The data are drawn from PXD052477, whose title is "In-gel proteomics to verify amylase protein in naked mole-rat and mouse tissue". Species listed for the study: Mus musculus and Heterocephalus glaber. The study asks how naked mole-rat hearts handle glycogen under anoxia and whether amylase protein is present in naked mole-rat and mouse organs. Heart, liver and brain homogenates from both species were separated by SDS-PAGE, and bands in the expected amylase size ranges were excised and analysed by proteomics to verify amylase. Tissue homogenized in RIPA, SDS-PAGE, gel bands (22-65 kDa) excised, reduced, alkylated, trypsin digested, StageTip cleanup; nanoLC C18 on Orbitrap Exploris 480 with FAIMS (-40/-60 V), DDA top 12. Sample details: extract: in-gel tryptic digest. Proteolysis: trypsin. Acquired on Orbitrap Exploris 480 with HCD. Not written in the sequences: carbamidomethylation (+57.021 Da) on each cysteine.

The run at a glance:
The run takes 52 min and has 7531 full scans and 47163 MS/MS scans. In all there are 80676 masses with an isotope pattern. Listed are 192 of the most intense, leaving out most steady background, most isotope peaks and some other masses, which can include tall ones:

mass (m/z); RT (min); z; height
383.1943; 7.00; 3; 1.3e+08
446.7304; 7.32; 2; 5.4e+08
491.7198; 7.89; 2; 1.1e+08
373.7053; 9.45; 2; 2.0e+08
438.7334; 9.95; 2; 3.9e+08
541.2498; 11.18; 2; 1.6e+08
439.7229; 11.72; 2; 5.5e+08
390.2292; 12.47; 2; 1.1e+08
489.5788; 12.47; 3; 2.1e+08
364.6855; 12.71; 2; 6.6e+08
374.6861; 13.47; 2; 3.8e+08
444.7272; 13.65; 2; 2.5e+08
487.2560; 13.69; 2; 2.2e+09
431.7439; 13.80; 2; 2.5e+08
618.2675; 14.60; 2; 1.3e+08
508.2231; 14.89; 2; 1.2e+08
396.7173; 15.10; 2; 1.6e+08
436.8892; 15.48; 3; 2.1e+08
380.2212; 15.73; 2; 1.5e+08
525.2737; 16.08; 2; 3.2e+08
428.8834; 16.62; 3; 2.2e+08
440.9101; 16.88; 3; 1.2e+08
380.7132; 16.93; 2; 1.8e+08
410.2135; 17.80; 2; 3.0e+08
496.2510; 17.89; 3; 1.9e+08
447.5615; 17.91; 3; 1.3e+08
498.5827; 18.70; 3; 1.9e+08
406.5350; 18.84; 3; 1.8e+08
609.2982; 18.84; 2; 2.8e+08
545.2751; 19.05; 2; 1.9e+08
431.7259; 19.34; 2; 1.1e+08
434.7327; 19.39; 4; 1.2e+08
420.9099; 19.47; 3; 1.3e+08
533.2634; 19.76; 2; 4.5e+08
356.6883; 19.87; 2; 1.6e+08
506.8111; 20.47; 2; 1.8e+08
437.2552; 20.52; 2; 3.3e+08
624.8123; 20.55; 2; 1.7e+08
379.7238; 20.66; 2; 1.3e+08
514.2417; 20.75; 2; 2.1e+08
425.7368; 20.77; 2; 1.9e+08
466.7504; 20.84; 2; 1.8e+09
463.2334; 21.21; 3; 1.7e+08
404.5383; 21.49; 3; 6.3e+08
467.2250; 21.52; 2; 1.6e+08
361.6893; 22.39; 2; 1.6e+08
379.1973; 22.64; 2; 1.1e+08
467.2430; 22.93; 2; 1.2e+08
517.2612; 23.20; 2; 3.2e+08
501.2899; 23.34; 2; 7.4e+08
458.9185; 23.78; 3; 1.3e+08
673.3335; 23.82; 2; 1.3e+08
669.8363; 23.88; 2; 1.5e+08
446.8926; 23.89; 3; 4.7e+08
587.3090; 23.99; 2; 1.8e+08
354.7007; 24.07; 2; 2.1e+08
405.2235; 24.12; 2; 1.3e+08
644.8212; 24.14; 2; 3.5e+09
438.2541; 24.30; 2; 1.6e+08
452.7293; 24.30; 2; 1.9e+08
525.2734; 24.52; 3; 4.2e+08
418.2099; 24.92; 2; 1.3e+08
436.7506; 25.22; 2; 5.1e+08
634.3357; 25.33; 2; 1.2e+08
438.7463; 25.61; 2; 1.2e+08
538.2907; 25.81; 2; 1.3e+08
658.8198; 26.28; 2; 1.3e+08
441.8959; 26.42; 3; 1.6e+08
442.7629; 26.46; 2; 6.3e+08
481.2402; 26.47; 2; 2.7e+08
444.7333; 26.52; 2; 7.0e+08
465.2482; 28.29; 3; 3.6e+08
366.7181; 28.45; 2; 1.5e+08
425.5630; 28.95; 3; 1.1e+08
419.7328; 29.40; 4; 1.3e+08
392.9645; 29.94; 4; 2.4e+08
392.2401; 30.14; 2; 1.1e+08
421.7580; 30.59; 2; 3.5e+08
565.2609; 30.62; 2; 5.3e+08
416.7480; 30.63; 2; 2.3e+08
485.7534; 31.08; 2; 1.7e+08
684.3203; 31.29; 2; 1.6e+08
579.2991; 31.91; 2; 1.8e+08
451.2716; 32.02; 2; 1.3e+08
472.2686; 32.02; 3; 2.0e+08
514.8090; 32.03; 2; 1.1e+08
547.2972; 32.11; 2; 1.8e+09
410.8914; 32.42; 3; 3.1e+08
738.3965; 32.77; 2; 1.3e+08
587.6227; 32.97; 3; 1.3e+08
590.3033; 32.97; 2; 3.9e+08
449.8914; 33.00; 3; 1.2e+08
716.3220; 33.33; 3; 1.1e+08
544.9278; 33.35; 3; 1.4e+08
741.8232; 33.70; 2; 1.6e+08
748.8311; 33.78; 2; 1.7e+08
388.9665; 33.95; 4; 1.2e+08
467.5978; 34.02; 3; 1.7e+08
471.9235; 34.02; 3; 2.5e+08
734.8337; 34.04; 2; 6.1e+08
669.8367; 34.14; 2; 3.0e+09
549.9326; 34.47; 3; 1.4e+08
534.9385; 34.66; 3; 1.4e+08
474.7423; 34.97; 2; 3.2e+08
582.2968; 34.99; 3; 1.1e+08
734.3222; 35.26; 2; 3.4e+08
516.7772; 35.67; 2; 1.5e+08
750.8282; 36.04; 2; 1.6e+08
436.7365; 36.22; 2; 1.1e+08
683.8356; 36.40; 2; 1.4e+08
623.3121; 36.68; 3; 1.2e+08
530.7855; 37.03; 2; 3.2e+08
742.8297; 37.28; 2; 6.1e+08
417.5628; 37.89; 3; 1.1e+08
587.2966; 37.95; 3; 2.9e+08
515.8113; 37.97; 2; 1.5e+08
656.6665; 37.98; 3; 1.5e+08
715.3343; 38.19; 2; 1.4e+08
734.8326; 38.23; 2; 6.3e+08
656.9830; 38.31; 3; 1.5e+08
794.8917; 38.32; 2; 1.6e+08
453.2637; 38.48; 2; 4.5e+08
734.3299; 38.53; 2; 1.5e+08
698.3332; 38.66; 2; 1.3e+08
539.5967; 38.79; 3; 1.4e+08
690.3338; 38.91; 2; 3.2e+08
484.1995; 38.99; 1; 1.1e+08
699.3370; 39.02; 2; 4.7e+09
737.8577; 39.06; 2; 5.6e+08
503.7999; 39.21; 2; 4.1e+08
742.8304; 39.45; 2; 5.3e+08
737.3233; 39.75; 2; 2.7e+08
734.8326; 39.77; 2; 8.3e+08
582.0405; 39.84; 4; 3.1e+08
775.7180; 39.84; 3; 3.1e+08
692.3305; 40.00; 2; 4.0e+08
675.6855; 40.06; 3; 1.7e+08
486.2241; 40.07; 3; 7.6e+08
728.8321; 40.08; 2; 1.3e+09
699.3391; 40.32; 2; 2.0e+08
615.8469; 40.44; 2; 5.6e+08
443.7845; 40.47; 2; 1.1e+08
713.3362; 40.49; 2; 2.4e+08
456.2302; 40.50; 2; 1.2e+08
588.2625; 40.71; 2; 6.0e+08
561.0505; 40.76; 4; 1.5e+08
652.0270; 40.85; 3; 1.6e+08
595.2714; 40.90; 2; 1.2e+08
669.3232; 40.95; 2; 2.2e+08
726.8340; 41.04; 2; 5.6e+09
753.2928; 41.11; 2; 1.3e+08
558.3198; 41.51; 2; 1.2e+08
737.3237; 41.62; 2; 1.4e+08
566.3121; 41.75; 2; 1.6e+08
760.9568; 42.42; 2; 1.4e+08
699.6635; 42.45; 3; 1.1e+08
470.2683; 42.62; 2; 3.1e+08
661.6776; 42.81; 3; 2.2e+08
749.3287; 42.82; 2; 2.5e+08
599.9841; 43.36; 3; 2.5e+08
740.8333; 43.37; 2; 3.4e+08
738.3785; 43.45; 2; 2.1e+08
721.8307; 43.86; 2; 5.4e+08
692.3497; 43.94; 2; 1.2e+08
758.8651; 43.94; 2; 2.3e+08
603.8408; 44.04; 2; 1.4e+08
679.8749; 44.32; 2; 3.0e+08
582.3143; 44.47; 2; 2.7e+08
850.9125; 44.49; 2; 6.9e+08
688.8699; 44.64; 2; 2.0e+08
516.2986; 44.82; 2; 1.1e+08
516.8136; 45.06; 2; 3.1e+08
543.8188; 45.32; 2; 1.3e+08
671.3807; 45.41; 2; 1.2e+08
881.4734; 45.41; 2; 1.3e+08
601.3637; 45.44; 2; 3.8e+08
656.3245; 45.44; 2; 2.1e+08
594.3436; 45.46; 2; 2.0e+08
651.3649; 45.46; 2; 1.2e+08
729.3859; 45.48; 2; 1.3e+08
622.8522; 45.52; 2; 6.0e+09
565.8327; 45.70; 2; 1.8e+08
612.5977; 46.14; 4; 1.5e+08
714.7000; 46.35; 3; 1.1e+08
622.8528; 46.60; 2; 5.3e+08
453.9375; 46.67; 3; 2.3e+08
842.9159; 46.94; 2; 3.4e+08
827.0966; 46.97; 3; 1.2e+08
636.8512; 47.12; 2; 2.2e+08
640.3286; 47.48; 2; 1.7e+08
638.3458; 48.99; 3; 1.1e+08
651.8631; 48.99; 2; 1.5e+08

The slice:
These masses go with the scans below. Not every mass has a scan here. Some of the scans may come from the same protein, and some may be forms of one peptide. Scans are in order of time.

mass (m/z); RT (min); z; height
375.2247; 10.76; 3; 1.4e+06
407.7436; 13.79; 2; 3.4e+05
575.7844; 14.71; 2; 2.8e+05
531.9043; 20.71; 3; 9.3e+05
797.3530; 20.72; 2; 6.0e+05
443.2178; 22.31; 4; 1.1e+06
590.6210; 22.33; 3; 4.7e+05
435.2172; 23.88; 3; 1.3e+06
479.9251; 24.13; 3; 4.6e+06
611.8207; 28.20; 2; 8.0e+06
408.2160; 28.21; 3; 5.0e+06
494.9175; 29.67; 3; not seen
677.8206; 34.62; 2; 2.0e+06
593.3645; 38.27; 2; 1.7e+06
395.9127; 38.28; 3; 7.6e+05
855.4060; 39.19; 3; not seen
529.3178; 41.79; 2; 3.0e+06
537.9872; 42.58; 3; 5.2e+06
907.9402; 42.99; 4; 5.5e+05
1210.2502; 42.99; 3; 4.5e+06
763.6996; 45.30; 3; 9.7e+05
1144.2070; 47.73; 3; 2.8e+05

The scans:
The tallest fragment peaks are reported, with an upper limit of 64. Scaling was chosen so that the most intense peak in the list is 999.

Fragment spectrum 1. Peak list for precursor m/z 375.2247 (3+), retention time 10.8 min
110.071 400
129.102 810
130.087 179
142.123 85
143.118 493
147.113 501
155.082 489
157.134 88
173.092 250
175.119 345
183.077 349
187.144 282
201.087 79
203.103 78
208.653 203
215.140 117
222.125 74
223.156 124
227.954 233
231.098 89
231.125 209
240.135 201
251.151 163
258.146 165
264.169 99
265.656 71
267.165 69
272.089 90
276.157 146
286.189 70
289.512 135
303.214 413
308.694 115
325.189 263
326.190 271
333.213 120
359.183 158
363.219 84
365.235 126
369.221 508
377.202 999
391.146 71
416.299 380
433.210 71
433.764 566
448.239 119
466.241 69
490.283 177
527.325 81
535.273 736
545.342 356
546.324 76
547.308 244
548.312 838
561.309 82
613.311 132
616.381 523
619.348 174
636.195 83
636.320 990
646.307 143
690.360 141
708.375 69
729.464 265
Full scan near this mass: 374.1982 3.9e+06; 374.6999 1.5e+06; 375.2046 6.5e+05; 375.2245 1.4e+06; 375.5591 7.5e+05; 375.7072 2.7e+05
Annotated peaks:
110.071 H immonium
175.119 y1
208.653 y3^2
240.135 b2-H2O
258.146 b2
264.169 y4-H2O^2
286.189 y2-NH3
289.512 y7^3
303.214 y2
308.694 y5^2
365.235 y6^2
369.221 parent-H2O^3
416.299 y3
433.764 y7^2
490.283 b4-H2O
545.342 y4
616.381 y5
690.360 b6-H2O
708.375 b6
729.464 y6
Top hit: EKHLAEIKR
Assignment confidence: 75%
Alternative assignments: EKHLAELKR 25%
The I/L forms fit the peaks equally well.
From: Tumor protein D52 isoform X1 (Tpd52, A0AAX6SUX6, Heterocephalus glaber)

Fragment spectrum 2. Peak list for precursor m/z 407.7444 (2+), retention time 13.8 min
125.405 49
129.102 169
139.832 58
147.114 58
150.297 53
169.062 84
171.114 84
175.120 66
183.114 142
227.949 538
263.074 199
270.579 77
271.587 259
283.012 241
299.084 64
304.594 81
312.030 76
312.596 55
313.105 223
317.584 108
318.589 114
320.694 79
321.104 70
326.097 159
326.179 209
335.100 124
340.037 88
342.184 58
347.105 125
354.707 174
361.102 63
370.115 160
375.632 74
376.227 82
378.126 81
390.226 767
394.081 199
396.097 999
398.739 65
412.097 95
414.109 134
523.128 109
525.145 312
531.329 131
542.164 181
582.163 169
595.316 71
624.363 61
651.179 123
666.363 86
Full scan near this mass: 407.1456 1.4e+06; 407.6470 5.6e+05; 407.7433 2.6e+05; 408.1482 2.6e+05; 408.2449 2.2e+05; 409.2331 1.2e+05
Annotated peaks: none made
Top hit: no peptide assigned

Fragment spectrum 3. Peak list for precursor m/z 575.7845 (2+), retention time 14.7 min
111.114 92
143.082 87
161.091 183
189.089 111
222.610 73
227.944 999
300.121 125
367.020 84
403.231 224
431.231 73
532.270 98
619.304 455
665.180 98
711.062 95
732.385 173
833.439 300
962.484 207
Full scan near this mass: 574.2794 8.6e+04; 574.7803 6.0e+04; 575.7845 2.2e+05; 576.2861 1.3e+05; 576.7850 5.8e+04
Annotated peaks:
161.091 a2
189.089 b2
300.121 b3-H2O
403.231 y4
532.270 b5
619.304 b6
732.385 y7
833.439 y8
962.484 y9
Top hit: TSETLSQ[+0.9840]AGQK
Assignment confidence: 95%
From: Tumor protein D52 isoform X1 (Tpd52, A0AAX6SUX6, Heterocephalus glaber)

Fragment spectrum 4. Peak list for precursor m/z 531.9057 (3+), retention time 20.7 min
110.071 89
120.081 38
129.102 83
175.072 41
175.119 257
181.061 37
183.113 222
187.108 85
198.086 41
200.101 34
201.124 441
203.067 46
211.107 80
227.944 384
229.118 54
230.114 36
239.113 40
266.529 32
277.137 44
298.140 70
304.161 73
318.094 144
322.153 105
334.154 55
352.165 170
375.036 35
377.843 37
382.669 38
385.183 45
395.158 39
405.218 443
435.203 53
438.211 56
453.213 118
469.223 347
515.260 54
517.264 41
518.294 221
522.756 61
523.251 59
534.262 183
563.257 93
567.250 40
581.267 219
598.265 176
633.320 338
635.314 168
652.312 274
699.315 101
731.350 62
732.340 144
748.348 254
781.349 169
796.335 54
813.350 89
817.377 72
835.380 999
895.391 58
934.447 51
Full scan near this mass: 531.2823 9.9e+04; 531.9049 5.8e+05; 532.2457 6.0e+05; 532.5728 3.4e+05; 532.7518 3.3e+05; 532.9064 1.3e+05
Annotated peaks:
110.071 H immonium
120.081 F immonium
175.119 y1
187.108 a2
322.153 y2
334.154 b3-H2O
352.165 b3
382.669 b7-NH3^2
435.203 b4-H2O
438.211 int HTQA
453.213 b4
469.223 y3
563.257 b5-H2O
581.267 b5
598.265 y4
635.314 y5-CH4SO
652.312 b6
699.315 y5
781.349 b7
796.335 y6-NH3
813.350 y6
895.391 b8
Top hit: DVHTQAENTEFM[+15.9949]R
Assignment confidence: 99%
From: Heme oxygenase 1 (HMOX1, A0A0P6JUP0, Heterocephalus glaber)

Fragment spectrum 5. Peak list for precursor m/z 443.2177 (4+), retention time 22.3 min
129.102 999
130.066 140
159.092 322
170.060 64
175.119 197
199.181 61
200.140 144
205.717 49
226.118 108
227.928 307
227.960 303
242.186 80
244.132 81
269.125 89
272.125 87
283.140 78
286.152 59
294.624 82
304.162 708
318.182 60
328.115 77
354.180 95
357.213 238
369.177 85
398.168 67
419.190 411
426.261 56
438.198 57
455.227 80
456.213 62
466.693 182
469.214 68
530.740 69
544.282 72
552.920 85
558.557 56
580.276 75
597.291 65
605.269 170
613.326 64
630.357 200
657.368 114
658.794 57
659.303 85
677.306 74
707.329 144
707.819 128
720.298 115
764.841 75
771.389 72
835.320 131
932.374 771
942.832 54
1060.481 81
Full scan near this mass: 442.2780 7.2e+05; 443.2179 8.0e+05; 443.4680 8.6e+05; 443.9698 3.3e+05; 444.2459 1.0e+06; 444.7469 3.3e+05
Annotated peaks:
159.092 W immonium
175.119 y1
200.140 int AK
242.186 b2
244.132 int KD
283.140 int PNA
286.152 y2-H2O
294.624 y4-NH3^2
304.162 y2
328.115 int PDD
354.180 int PNAA
357.213 b3
398.168 int DPNA
419.190 y3
455.227 int KDPN
456.213 int KPDD
466.693 y7^2
530.740 y8^2
552.920 y14^3
605.269 y4
658.794 y11^2
707.329 y12^2
720.298 y5
764.841 y13^2
835.320 y6
932.374 y7
1060.481 y8
Top hit: IKDPNAAKPDDWDER
Assignment confidence: 99%
From: Calreticulin (CALR, A0A0N8ESM3, Heterocephalus glaber)

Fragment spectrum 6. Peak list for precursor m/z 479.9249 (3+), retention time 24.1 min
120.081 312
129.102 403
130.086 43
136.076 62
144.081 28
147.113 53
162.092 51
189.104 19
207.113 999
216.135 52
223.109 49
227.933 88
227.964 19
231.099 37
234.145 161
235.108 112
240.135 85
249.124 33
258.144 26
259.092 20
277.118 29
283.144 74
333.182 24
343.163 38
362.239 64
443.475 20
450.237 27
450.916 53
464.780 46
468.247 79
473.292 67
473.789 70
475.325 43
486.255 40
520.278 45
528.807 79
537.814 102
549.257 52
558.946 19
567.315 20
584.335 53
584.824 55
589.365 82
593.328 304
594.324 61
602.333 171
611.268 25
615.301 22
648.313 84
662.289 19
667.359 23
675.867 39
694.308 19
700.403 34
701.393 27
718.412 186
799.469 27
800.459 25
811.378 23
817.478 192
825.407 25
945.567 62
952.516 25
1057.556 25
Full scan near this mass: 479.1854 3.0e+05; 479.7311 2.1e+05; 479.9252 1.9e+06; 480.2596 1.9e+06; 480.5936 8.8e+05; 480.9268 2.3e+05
Annotated peaks:
120.081 F immonium
129.102 y1-H2O
130.086 y1-NH3
147.113 y1
207.113 a2
216.135 y2-H2O
231.099 int EE-CO
234.145 y2
235.108 b2
240.135 int EK-H2O
249.124 int FE-CO
258.144 int EK
259.092 int EE
277.118 int FE
343.163 int VEN
362.239 y3
450.916 y11^3
464.780 y8-NH3^2
473.292 y8^2
473.789 y8^2 13C
475.325 y4
486.255 int EEKV
528.807 y9-H2O^2
537.814 y9^2
589.365 y5
593.328 y10-H2O^2
602.333 y10^2
667.359 y11-NH3^2
675.867 y11^2
700.403 y6-H2O
718.412 y6
799.469 y7-H2O
800.459 y7-NH3
817.478 y7
945.567 y8
Top hit: SFEEKVENLKSK
Assignment confidence: 99%
From: Tumor protein D52 isoform X1 (Tpd52, A0AAX6SUX6, Heterocephalus glaber)

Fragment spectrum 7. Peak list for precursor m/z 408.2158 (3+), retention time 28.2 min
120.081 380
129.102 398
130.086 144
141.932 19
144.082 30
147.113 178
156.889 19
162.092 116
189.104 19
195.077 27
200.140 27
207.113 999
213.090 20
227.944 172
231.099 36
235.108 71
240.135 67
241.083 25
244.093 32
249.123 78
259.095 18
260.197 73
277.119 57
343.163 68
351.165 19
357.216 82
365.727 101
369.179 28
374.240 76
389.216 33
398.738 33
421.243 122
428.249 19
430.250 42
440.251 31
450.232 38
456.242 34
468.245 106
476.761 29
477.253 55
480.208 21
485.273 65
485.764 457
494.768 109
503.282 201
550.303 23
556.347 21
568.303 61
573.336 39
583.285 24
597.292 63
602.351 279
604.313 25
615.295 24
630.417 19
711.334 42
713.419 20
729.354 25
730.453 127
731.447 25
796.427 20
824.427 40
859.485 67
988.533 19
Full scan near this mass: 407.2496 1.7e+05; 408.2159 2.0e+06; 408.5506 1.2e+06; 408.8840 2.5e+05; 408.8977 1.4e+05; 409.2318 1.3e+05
Relative to scan 6, this peptide measures about 215.13 Da lighter. Recurring here: that scan's b2 and y1. Moved by the same mass: scan 6's y4 to 260.197 (y2 here), y5 to 374.240 (y3 here), y6 to 503.282 (y4 here), y7 to 602.351 (y5 here), y8 to 730.453 (y6 here).
Annotated peaks:
120.081 F immonium
129.102 y1-H2O
130.086 y1-NH3
147.113 y1
207.113 a2
231.099 int EE-CO
235.108 b2
241.083 int EE-H2O
244.093 int EN
249.123 int FE-CO
259.095 int EE
260.197 y2
277.119 int FE
343.163 int VEN
357.216 y3-NH3
365.727 y6^2
374.240 y3
421.243 y7-H2O^2
430.250 y7^2
485.273 y4-H2O
485.764 y8-H2O^2
494.768 y8^2
503.282 y4
568.303 y9^2
602.351 y5
713.419 y6-NH3
730.453 y6
859.485 y7
988.533 y8
Top hit: SFEEKVENLK
Assignment confidence: 99%
From: Tumor protein D52 isoform X1 (Tpd52, A0AAX6SUX6, Heterocephalus glaber)

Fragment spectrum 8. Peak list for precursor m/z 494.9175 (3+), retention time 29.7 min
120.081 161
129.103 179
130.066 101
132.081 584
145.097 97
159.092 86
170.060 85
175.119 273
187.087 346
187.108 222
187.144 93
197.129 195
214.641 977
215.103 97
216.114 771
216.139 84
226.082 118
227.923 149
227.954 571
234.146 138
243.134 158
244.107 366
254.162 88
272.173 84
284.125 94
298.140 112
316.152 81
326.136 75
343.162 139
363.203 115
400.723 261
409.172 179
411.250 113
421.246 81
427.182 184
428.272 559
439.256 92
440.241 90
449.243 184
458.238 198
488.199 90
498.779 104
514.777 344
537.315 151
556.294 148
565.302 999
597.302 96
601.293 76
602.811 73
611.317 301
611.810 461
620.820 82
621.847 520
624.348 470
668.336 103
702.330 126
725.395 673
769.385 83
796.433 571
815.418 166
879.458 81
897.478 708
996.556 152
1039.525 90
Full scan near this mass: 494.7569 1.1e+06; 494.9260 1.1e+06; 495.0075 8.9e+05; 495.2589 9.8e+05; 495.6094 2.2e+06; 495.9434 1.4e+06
Annotated peaks:
129.103 y1-H2O
159.092 W immonium
216.114 a2
244.107 b2
298.140 int DVT-H2O
316.152 int DVT
343.162 int QDV
363.203 y6^2
440.241 y8-H2O^2
449.243 y8^2
498.779 y9^2
537.315 y4
556.294 y10^2
611.317 y11-H2O^2
611.810 y11-NH3^2
624.348 y5
725.395 y6
796.433 y7
897.478 y8
996.556 y9
Top hit: GWQDVTATSAYRK
Assignment confidence: 99%
From: Tumor protein D52 isoform X1 (Tpd52, A0AAX6SUX6, Heterocephalus glaber)

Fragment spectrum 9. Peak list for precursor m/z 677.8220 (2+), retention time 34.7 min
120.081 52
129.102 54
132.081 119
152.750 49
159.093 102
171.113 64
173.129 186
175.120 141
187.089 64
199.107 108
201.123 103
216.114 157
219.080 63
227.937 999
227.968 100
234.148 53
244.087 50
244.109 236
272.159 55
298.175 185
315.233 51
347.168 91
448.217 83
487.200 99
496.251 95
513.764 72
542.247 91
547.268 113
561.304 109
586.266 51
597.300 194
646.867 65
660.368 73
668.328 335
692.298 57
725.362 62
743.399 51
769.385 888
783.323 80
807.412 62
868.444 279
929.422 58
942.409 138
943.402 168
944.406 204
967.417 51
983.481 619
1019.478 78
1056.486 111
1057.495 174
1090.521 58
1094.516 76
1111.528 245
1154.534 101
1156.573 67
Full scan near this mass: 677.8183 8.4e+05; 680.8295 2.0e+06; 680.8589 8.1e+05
Compared with scan 8, this peptide measures about 128.10 Da lighter. Shared peaks include scan 8's b2. Shifted by that mass: that scan's y5 to 496.251 (y4 here), y6 to 597.300 (y5 here), y7 to 668.328 (y6 here), y8 to 769.385 (y7 here), y9 to 868.444 (y8 here).
Annotated peaks:
159.093 W immonium
173.129 int VT-CO
175.120 y1
201.123 int VT
216.114 a2
244.109 b2
272.159 int VTA
487.200 b4
496.251 y4
547.268 y10-H2O^2
586.266 b5
597.300 y5
668.328 y6
769.385 y7
868.444 y8
983.481 y9
1094.516 y10-NH3
1111.528 y10
Top hit: GWQDVTATSAYR
Assignment confidence: 99%
From: Tumor protein D52 isoform X1 (Tpd52, A0AAX6SUX6, Heterocephalus glaber)

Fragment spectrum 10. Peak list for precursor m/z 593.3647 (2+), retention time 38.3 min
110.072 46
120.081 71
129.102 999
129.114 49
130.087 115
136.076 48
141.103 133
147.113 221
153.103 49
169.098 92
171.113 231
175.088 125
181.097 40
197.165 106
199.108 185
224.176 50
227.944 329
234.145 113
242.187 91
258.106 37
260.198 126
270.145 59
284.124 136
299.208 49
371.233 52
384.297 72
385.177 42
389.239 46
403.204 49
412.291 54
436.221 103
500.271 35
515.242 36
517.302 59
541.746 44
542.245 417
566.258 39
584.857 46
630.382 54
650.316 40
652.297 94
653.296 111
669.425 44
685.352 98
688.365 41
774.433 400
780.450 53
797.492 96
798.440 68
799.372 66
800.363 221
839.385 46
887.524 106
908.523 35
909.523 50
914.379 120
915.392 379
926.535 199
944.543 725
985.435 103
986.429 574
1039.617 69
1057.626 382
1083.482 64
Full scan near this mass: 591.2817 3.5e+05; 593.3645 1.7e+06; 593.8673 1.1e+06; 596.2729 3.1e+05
Annotated peaks:
129.102 y1-H2O
130.087 y1-NH3
147.113 y1
224.176 b2-H2O
242.187 b2
260.198 y2
299.208 b3
371.233 y3-H2O
384.297 a4
389.239 y3
412.291 b4
500.271 y4-NH3
517.302 y4
584.857 parent-NH3^2
630.382 y5
669.425 b7
774.433 y7
780.450 b8-NH3
797.492 b8
887.524 y8
908.523 b9-H2O
926.535 b9
944.543 y9
1039.617 b10
1057.626 y10
Top hit: KLGIGSLQELK
Assignment confidence: 99%
From: Tumor protein D52 isoform X1 (Tpd52, A0AAX6SUX6, Heterocephalus glaber)

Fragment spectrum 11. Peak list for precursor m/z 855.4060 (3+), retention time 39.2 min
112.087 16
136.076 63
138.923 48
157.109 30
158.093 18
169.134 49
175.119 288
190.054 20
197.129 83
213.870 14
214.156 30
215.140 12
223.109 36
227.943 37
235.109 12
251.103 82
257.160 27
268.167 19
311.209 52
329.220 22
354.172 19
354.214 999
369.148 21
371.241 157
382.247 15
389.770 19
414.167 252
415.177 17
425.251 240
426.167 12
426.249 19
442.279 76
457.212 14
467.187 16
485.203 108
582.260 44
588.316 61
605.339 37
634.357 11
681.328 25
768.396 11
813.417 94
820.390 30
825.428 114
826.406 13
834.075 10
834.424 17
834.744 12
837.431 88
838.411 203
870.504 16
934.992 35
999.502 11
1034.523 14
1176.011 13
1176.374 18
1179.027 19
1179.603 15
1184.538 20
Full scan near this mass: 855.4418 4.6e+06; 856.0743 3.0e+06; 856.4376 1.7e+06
Annotated peaks:
112.087 R-NH3 immonium
157.109 y1-H2O
158.093 y1-NH3
175.119 y1
190.054 b1
634.357 y5
834.075 parent-CH4SO^3
934.992 y17^2
999.502 y18^2
Top hit: [+42.0106]-M[+15.9949]ETM[+15.9949]EPGRAPQDLSEAIKETTR
Assignment confidence: 60%
From: Heme oxygenase 1 (HMOX1, A0A0P6JUP0, Heterocephalus glaber), if the peptide is right

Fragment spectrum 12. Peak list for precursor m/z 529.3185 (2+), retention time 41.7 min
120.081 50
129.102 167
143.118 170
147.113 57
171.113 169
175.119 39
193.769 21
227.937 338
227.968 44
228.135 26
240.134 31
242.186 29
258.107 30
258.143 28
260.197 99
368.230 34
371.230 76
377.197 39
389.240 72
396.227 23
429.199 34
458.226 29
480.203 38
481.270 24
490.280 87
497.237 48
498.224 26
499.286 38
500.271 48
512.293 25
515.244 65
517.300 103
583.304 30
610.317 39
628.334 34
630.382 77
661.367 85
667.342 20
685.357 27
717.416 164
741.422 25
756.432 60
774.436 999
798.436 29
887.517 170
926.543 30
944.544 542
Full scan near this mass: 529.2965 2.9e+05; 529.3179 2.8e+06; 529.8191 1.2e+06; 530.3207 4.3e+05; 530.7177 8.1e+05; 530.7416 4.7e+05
Against scan 10, the neutral mass is about 128.09 Da lighter. The peaks in common include scan 10's y1, y2, y3, y4, y5, y7, y8 and y9. Shifted by that mass: scan 10's b3 to 171.113 (b2 here), b9 to 798.436 (b8 here).
Annotated peaks:
129.102 y1-H2O
143.118 a2
147.113 y1
171.113 b2
228.135 int GIG
240.134 int IGS-H2O
242.186 y2-H2O
258.107 int QE
258.143 int IGS
260.197 y2
371.230 y3-H2O
389.240 y3
458.226 int SLQE
499.286 y4-H2O
500.271 y4-NH3
517.300 y4
630.382 y5
717.416 y6
756.432 y7-H2O
774.436 y7
798.436 b8
887.517 y8
944.544 y9
Top hit: LGIGSLQELK
Assignment confidence: 99%
From: Tumor protein D52 isoform X1 (Tpd52, A0AAX6SUX6, Heterocephalus glaber)

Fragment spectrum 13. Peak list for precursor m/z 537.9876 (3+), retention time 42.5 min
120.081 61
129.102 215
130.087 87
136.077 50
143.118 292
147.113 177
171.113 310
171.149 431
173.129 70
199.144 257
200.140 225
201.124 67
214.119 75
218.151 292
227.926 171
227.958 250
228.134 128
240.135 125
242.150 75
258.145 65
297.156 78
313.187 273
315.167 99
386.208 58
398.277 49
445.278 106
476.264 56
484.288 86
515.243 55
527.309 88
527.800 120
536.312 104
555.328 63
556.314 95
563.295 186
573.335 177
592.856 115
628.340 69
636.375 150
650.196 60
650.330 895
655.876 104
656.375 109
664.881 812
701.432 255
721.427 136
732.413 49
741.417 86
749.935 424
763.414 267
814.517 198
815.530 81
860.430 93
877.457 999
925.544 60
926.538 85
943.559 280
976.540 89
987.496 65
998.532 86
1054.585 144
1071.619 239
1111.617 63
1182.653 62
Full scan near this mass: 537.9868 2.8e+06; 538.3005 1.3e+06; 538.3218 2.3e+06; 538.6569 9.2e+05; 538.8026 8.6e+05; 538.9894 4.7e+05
Relative to scan 12, the neutral mass is about 554.32 Da heavier. The peaks in common include scan 12's b2 and y1. Shifted by that mass: that scan's y2 to 814.517 (y7 here), y3 to 943.559 (y8 here), y4 to 1071.619 (y9 here).
Annotated peaks:
129.102 y1-H2O
130.087 y1-NH3
143.118 a2
147.113 y1
171.113 b2
200.140 y2-H2O
201.124 y2-NH3
218.151 y2
228.134 int NI
240.135 int IGS-H2O
242.150 int LQ
258.145 int IGS
315.167 int GIGS
445.278 y4
484.288 int LKQN
527.309 y9-H2O^2
527.800 y9-NH3^2
536.312 y9^2
556.314 y5-NH3
573.335 y5
592.856 y10^2
636.375 y11^2
655.876 y12-H2O^2
656.375 y12-NH3^2
664.881 y12^2
701.432 y6
721.427 y13^2
741.417 y14-NH3^2
749.935 y14^2
814.517 y7
925.544 y8-H2O
926.538 y8-NH3
943.559 y8
1054.585 y9-NH3
1071.619 y9
Top hit: LGIGSLQELKQNIAK
Assignment confidence: 99%
From: Tumor protein D52 isoform X1 (Tpd52, A0AAX6SUX6, Heterocephalus glaber)
Likely co-fragmented peptide: VVNISSMLGR (2+, m/z 538.30): b2 199.144, b3 313.187, y4 476.264, y5 563.295, y6 650.330, y7 763.414, y8 877.457

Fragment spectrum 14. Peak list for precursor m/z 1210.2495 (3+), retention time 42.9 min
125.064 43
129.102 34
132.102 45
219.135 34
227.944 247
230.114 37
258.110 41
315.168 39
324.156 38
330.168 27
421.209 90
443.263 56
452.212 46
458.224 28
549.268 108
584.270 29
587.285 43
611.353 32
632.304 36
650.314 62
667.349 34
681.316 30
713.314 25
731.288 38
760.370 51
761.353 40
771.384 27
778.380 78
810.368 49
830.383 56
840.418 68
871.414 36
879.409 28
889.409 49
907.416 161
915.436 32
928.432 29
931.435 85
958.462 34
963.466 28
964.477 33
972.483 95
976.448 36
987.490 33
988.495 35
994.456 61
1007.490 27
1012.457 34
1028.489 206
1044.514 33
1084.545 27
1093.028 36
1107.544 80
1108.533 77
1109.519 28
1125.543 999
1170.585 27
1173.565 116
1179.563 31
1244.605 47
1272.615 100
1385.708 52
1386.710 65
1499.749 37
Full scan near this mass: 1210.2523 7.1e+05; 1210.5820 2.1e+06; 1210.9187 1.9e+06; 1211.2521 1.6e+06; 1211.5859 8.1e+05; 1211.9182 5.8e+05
Annotated peaks:
129.102 a2
132.102 y1
219.135 y2
230.114 int QT
258.110 int EQ
315.168 b4
324.156 int EPP
330.168 y3-H2O
421.209 int EPPP
443.263 b5
452.212 int PPEQ
458.224 y4-H2O
549.268 int PPPEQ
584.270 int PEQTQ
587.285 b13^2
611.353 b7
650.314 int PPPEQT
713.314 int PEQTQE
840.418 b10
931.435 y8
963.466 b21-H2O^2
972.483 b21^2
987.490 b11
988.495 b11 13C
1007.490 b22-NH3^2
1028.489 y9
1044.514 b12
1093.028 b24-H2O^2
1107.544 y10-H2O
1125.543 y10
1173.565 b13
1179.563 b26-NH3^2
1272.615 b14
1385.708 b15
1386.710 b15 13C
1499.749 b16
Top hit: VGGTKPAGGDFGEVLNSTANASATATEPPPEQTQESL
Assignment confidence: 90%
From: Tumor protein D52 isoform X1 (Tpd52, A0AAX6SUX6, Heterocephalus glaber)

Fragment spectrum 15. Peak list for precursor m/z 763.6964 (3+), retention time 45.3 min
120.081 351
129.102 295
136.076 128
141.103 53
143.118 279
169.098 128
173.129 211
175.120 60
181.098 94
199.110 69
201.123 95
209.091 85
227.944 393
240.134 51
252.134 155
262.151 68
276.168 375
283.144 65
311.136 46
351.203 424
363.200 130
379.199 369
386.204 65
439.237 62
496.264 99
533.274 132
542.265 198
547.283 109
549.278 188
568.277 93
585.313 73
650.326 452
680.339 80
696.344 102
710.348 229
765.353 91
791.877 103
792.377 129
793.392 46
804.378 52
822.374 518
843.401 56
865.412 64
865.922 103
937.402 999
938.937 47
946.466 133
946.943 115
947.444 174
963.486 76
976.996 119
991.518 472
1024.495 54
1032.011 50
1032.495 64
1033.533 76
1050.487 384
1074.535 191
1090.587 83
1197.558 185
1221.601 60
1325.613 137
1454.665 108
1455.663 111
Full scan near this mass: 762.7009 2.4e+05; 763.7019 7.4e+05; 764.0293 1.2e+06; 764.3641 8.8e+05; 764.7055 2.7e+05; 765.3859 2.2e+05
Annotated peaks:
120.081 F immonium
136.076 Y immonium
141.103 int PA-CO
169.098 int PA
175.120 y1
199.110 a2
209.091 b2-H2O
262.151 y2
363.200 y3
379.199 b4-H2O
386.204 int KEQ
439.237 int YFK
533.274 int FKEQ
542.265 b5-H2O
549.278 y4
568.277 int YFKE
650.326 y5
765.353 y6
791.877 y13^2
792.377 y13^2 13C
822.374 y7
865.412 y14^2
937.402 y8
946.466 b8-H2O
946.943 y15^2
947.444 b8-NH3
1050.487 y9
1074.535 b9-H2O
1197.558 y10
1221.601 b10-H2O
1325.613 y11
1454.665 y12
1455.663 y12 13C
Top hit: EPAVYFKEQFLDGDTWTSR
Assignment confidence: 90%
From: Calreticulin (CALR, A0A0N8ESM3, Heterocephalus glaber)

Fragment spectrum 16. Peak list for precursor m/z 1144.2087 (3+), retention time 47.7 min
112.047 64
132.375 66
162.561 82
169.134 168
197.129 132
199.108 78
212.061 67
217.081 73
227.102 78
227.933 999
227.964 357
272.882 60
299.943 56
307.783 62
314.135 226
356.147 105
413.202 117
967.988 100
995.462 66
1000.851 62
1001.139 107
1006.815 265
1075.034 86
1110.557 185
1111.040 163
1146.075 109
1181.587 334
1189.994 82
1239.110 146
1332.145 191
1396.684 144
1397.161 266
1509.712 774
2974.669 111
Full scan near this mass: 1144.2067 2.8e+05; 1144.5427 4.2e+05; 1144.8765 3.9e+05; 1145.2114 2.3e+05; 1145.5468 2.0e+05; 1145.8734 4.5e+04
Annotated peaks:
169.134 int PV-CO
197.129 int PV
199.108 int PE-CO
217.081 b2
227.102 int PE
314.135 b3
356.147 int PEE
413.202 b4
967.988 y16^2
1075.034 y18^2
1110.557 y19^2
1146.075 y20^2
1181.587 y21^2
1239.110 y22^2
1332.145 y24^2
1396.684 y25^2
1509.712 y27^2
Top hit: TDPVPEEGEDAAATLSITETLSEEEQDELRR
Assignment confidence: 90%
From: Tumor protein D52 isoform X1 (Tpd52, A0AAX6SUX6, Heterocephalus glaber)

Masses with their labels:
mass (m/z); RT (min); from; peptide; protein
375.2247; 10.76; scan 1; EKHLAEIKR (I or L uncertain); Tpd52
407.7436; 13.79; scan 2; unknown; -
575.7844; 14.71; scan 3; TSETLSQ[+0.9840]AGQK; Tpd52
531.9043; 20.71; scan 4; DVHTQAENTEFM[+15.9949]R; HMOX1
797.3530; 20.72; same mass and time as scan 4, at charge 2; DVHTQAENTEFM[+15.9949]R; HMOX1
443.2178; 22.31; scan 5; IKDPNAAKPDDWDER; CALR
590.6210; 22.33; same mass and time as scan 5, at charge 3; IKDPNAAKPDDWDER; CALR
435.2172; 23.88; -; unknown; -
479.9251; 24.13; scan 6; SFEEKVENLKSK; Tpd52
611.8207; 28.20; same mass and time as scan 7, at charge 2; SFEEKVENLK; Tpd52
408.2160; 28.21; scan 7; SFEEKVENLK; Tpd52
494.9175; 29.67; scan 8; GWQDVTATSAYRK; Tpd52
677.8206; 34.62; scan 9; GWQDVTATSAYR; Tpd52
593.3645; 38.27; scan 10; KLGIGSLQELK; Tpd52
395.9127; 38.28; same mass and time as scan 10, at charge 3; KLGIGSLQELK; Tpd52
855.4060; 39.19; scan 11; [+42.0106]-M[+15.9949]ETM[+15.9949]EPGRAPQDLSEAIKETTR (uncertain); HMOX1, if the peptide is right
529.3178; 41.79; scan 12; LGIGSLQELK; Tpd52
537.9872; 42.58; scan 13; LGIGSLQELKQNIAK; Tpd52
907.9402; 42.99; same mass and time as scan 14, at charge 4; VGGTKPAGGDFGEVLNSTANASATATEPPPEQTQESL; Tpd52
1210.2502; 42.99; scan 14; VGGTKPAGGDFGEVLNSTANASATATEPPPEQTQESL; Tpd52
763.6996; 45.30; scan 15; EPAVYFKEQFLDGDTWTSR; CALR
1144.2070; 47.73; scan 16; TDPVPEEGEDAAATLSITETLSEEEQDELRR; Tpd52

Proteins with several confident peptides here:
- Scans 1, 3, 6, 7, 8, 9, 10, 12, 13, 14 and 16: 11 peptides of Tumor protein D52 isoform X1 (Tpd52, A0AAX6SUX6, Heterocephalus glaber). These scans cover residues 51-81, 101-149 and 205-253 of its 253 residues.
- Scans 5 and 15: 2 peptides of Calreticulin (CALR, A0A0N8ESM3, Heterocephalus glaber). These scans cover residues 18-36 and 208-222 of its 417 residues.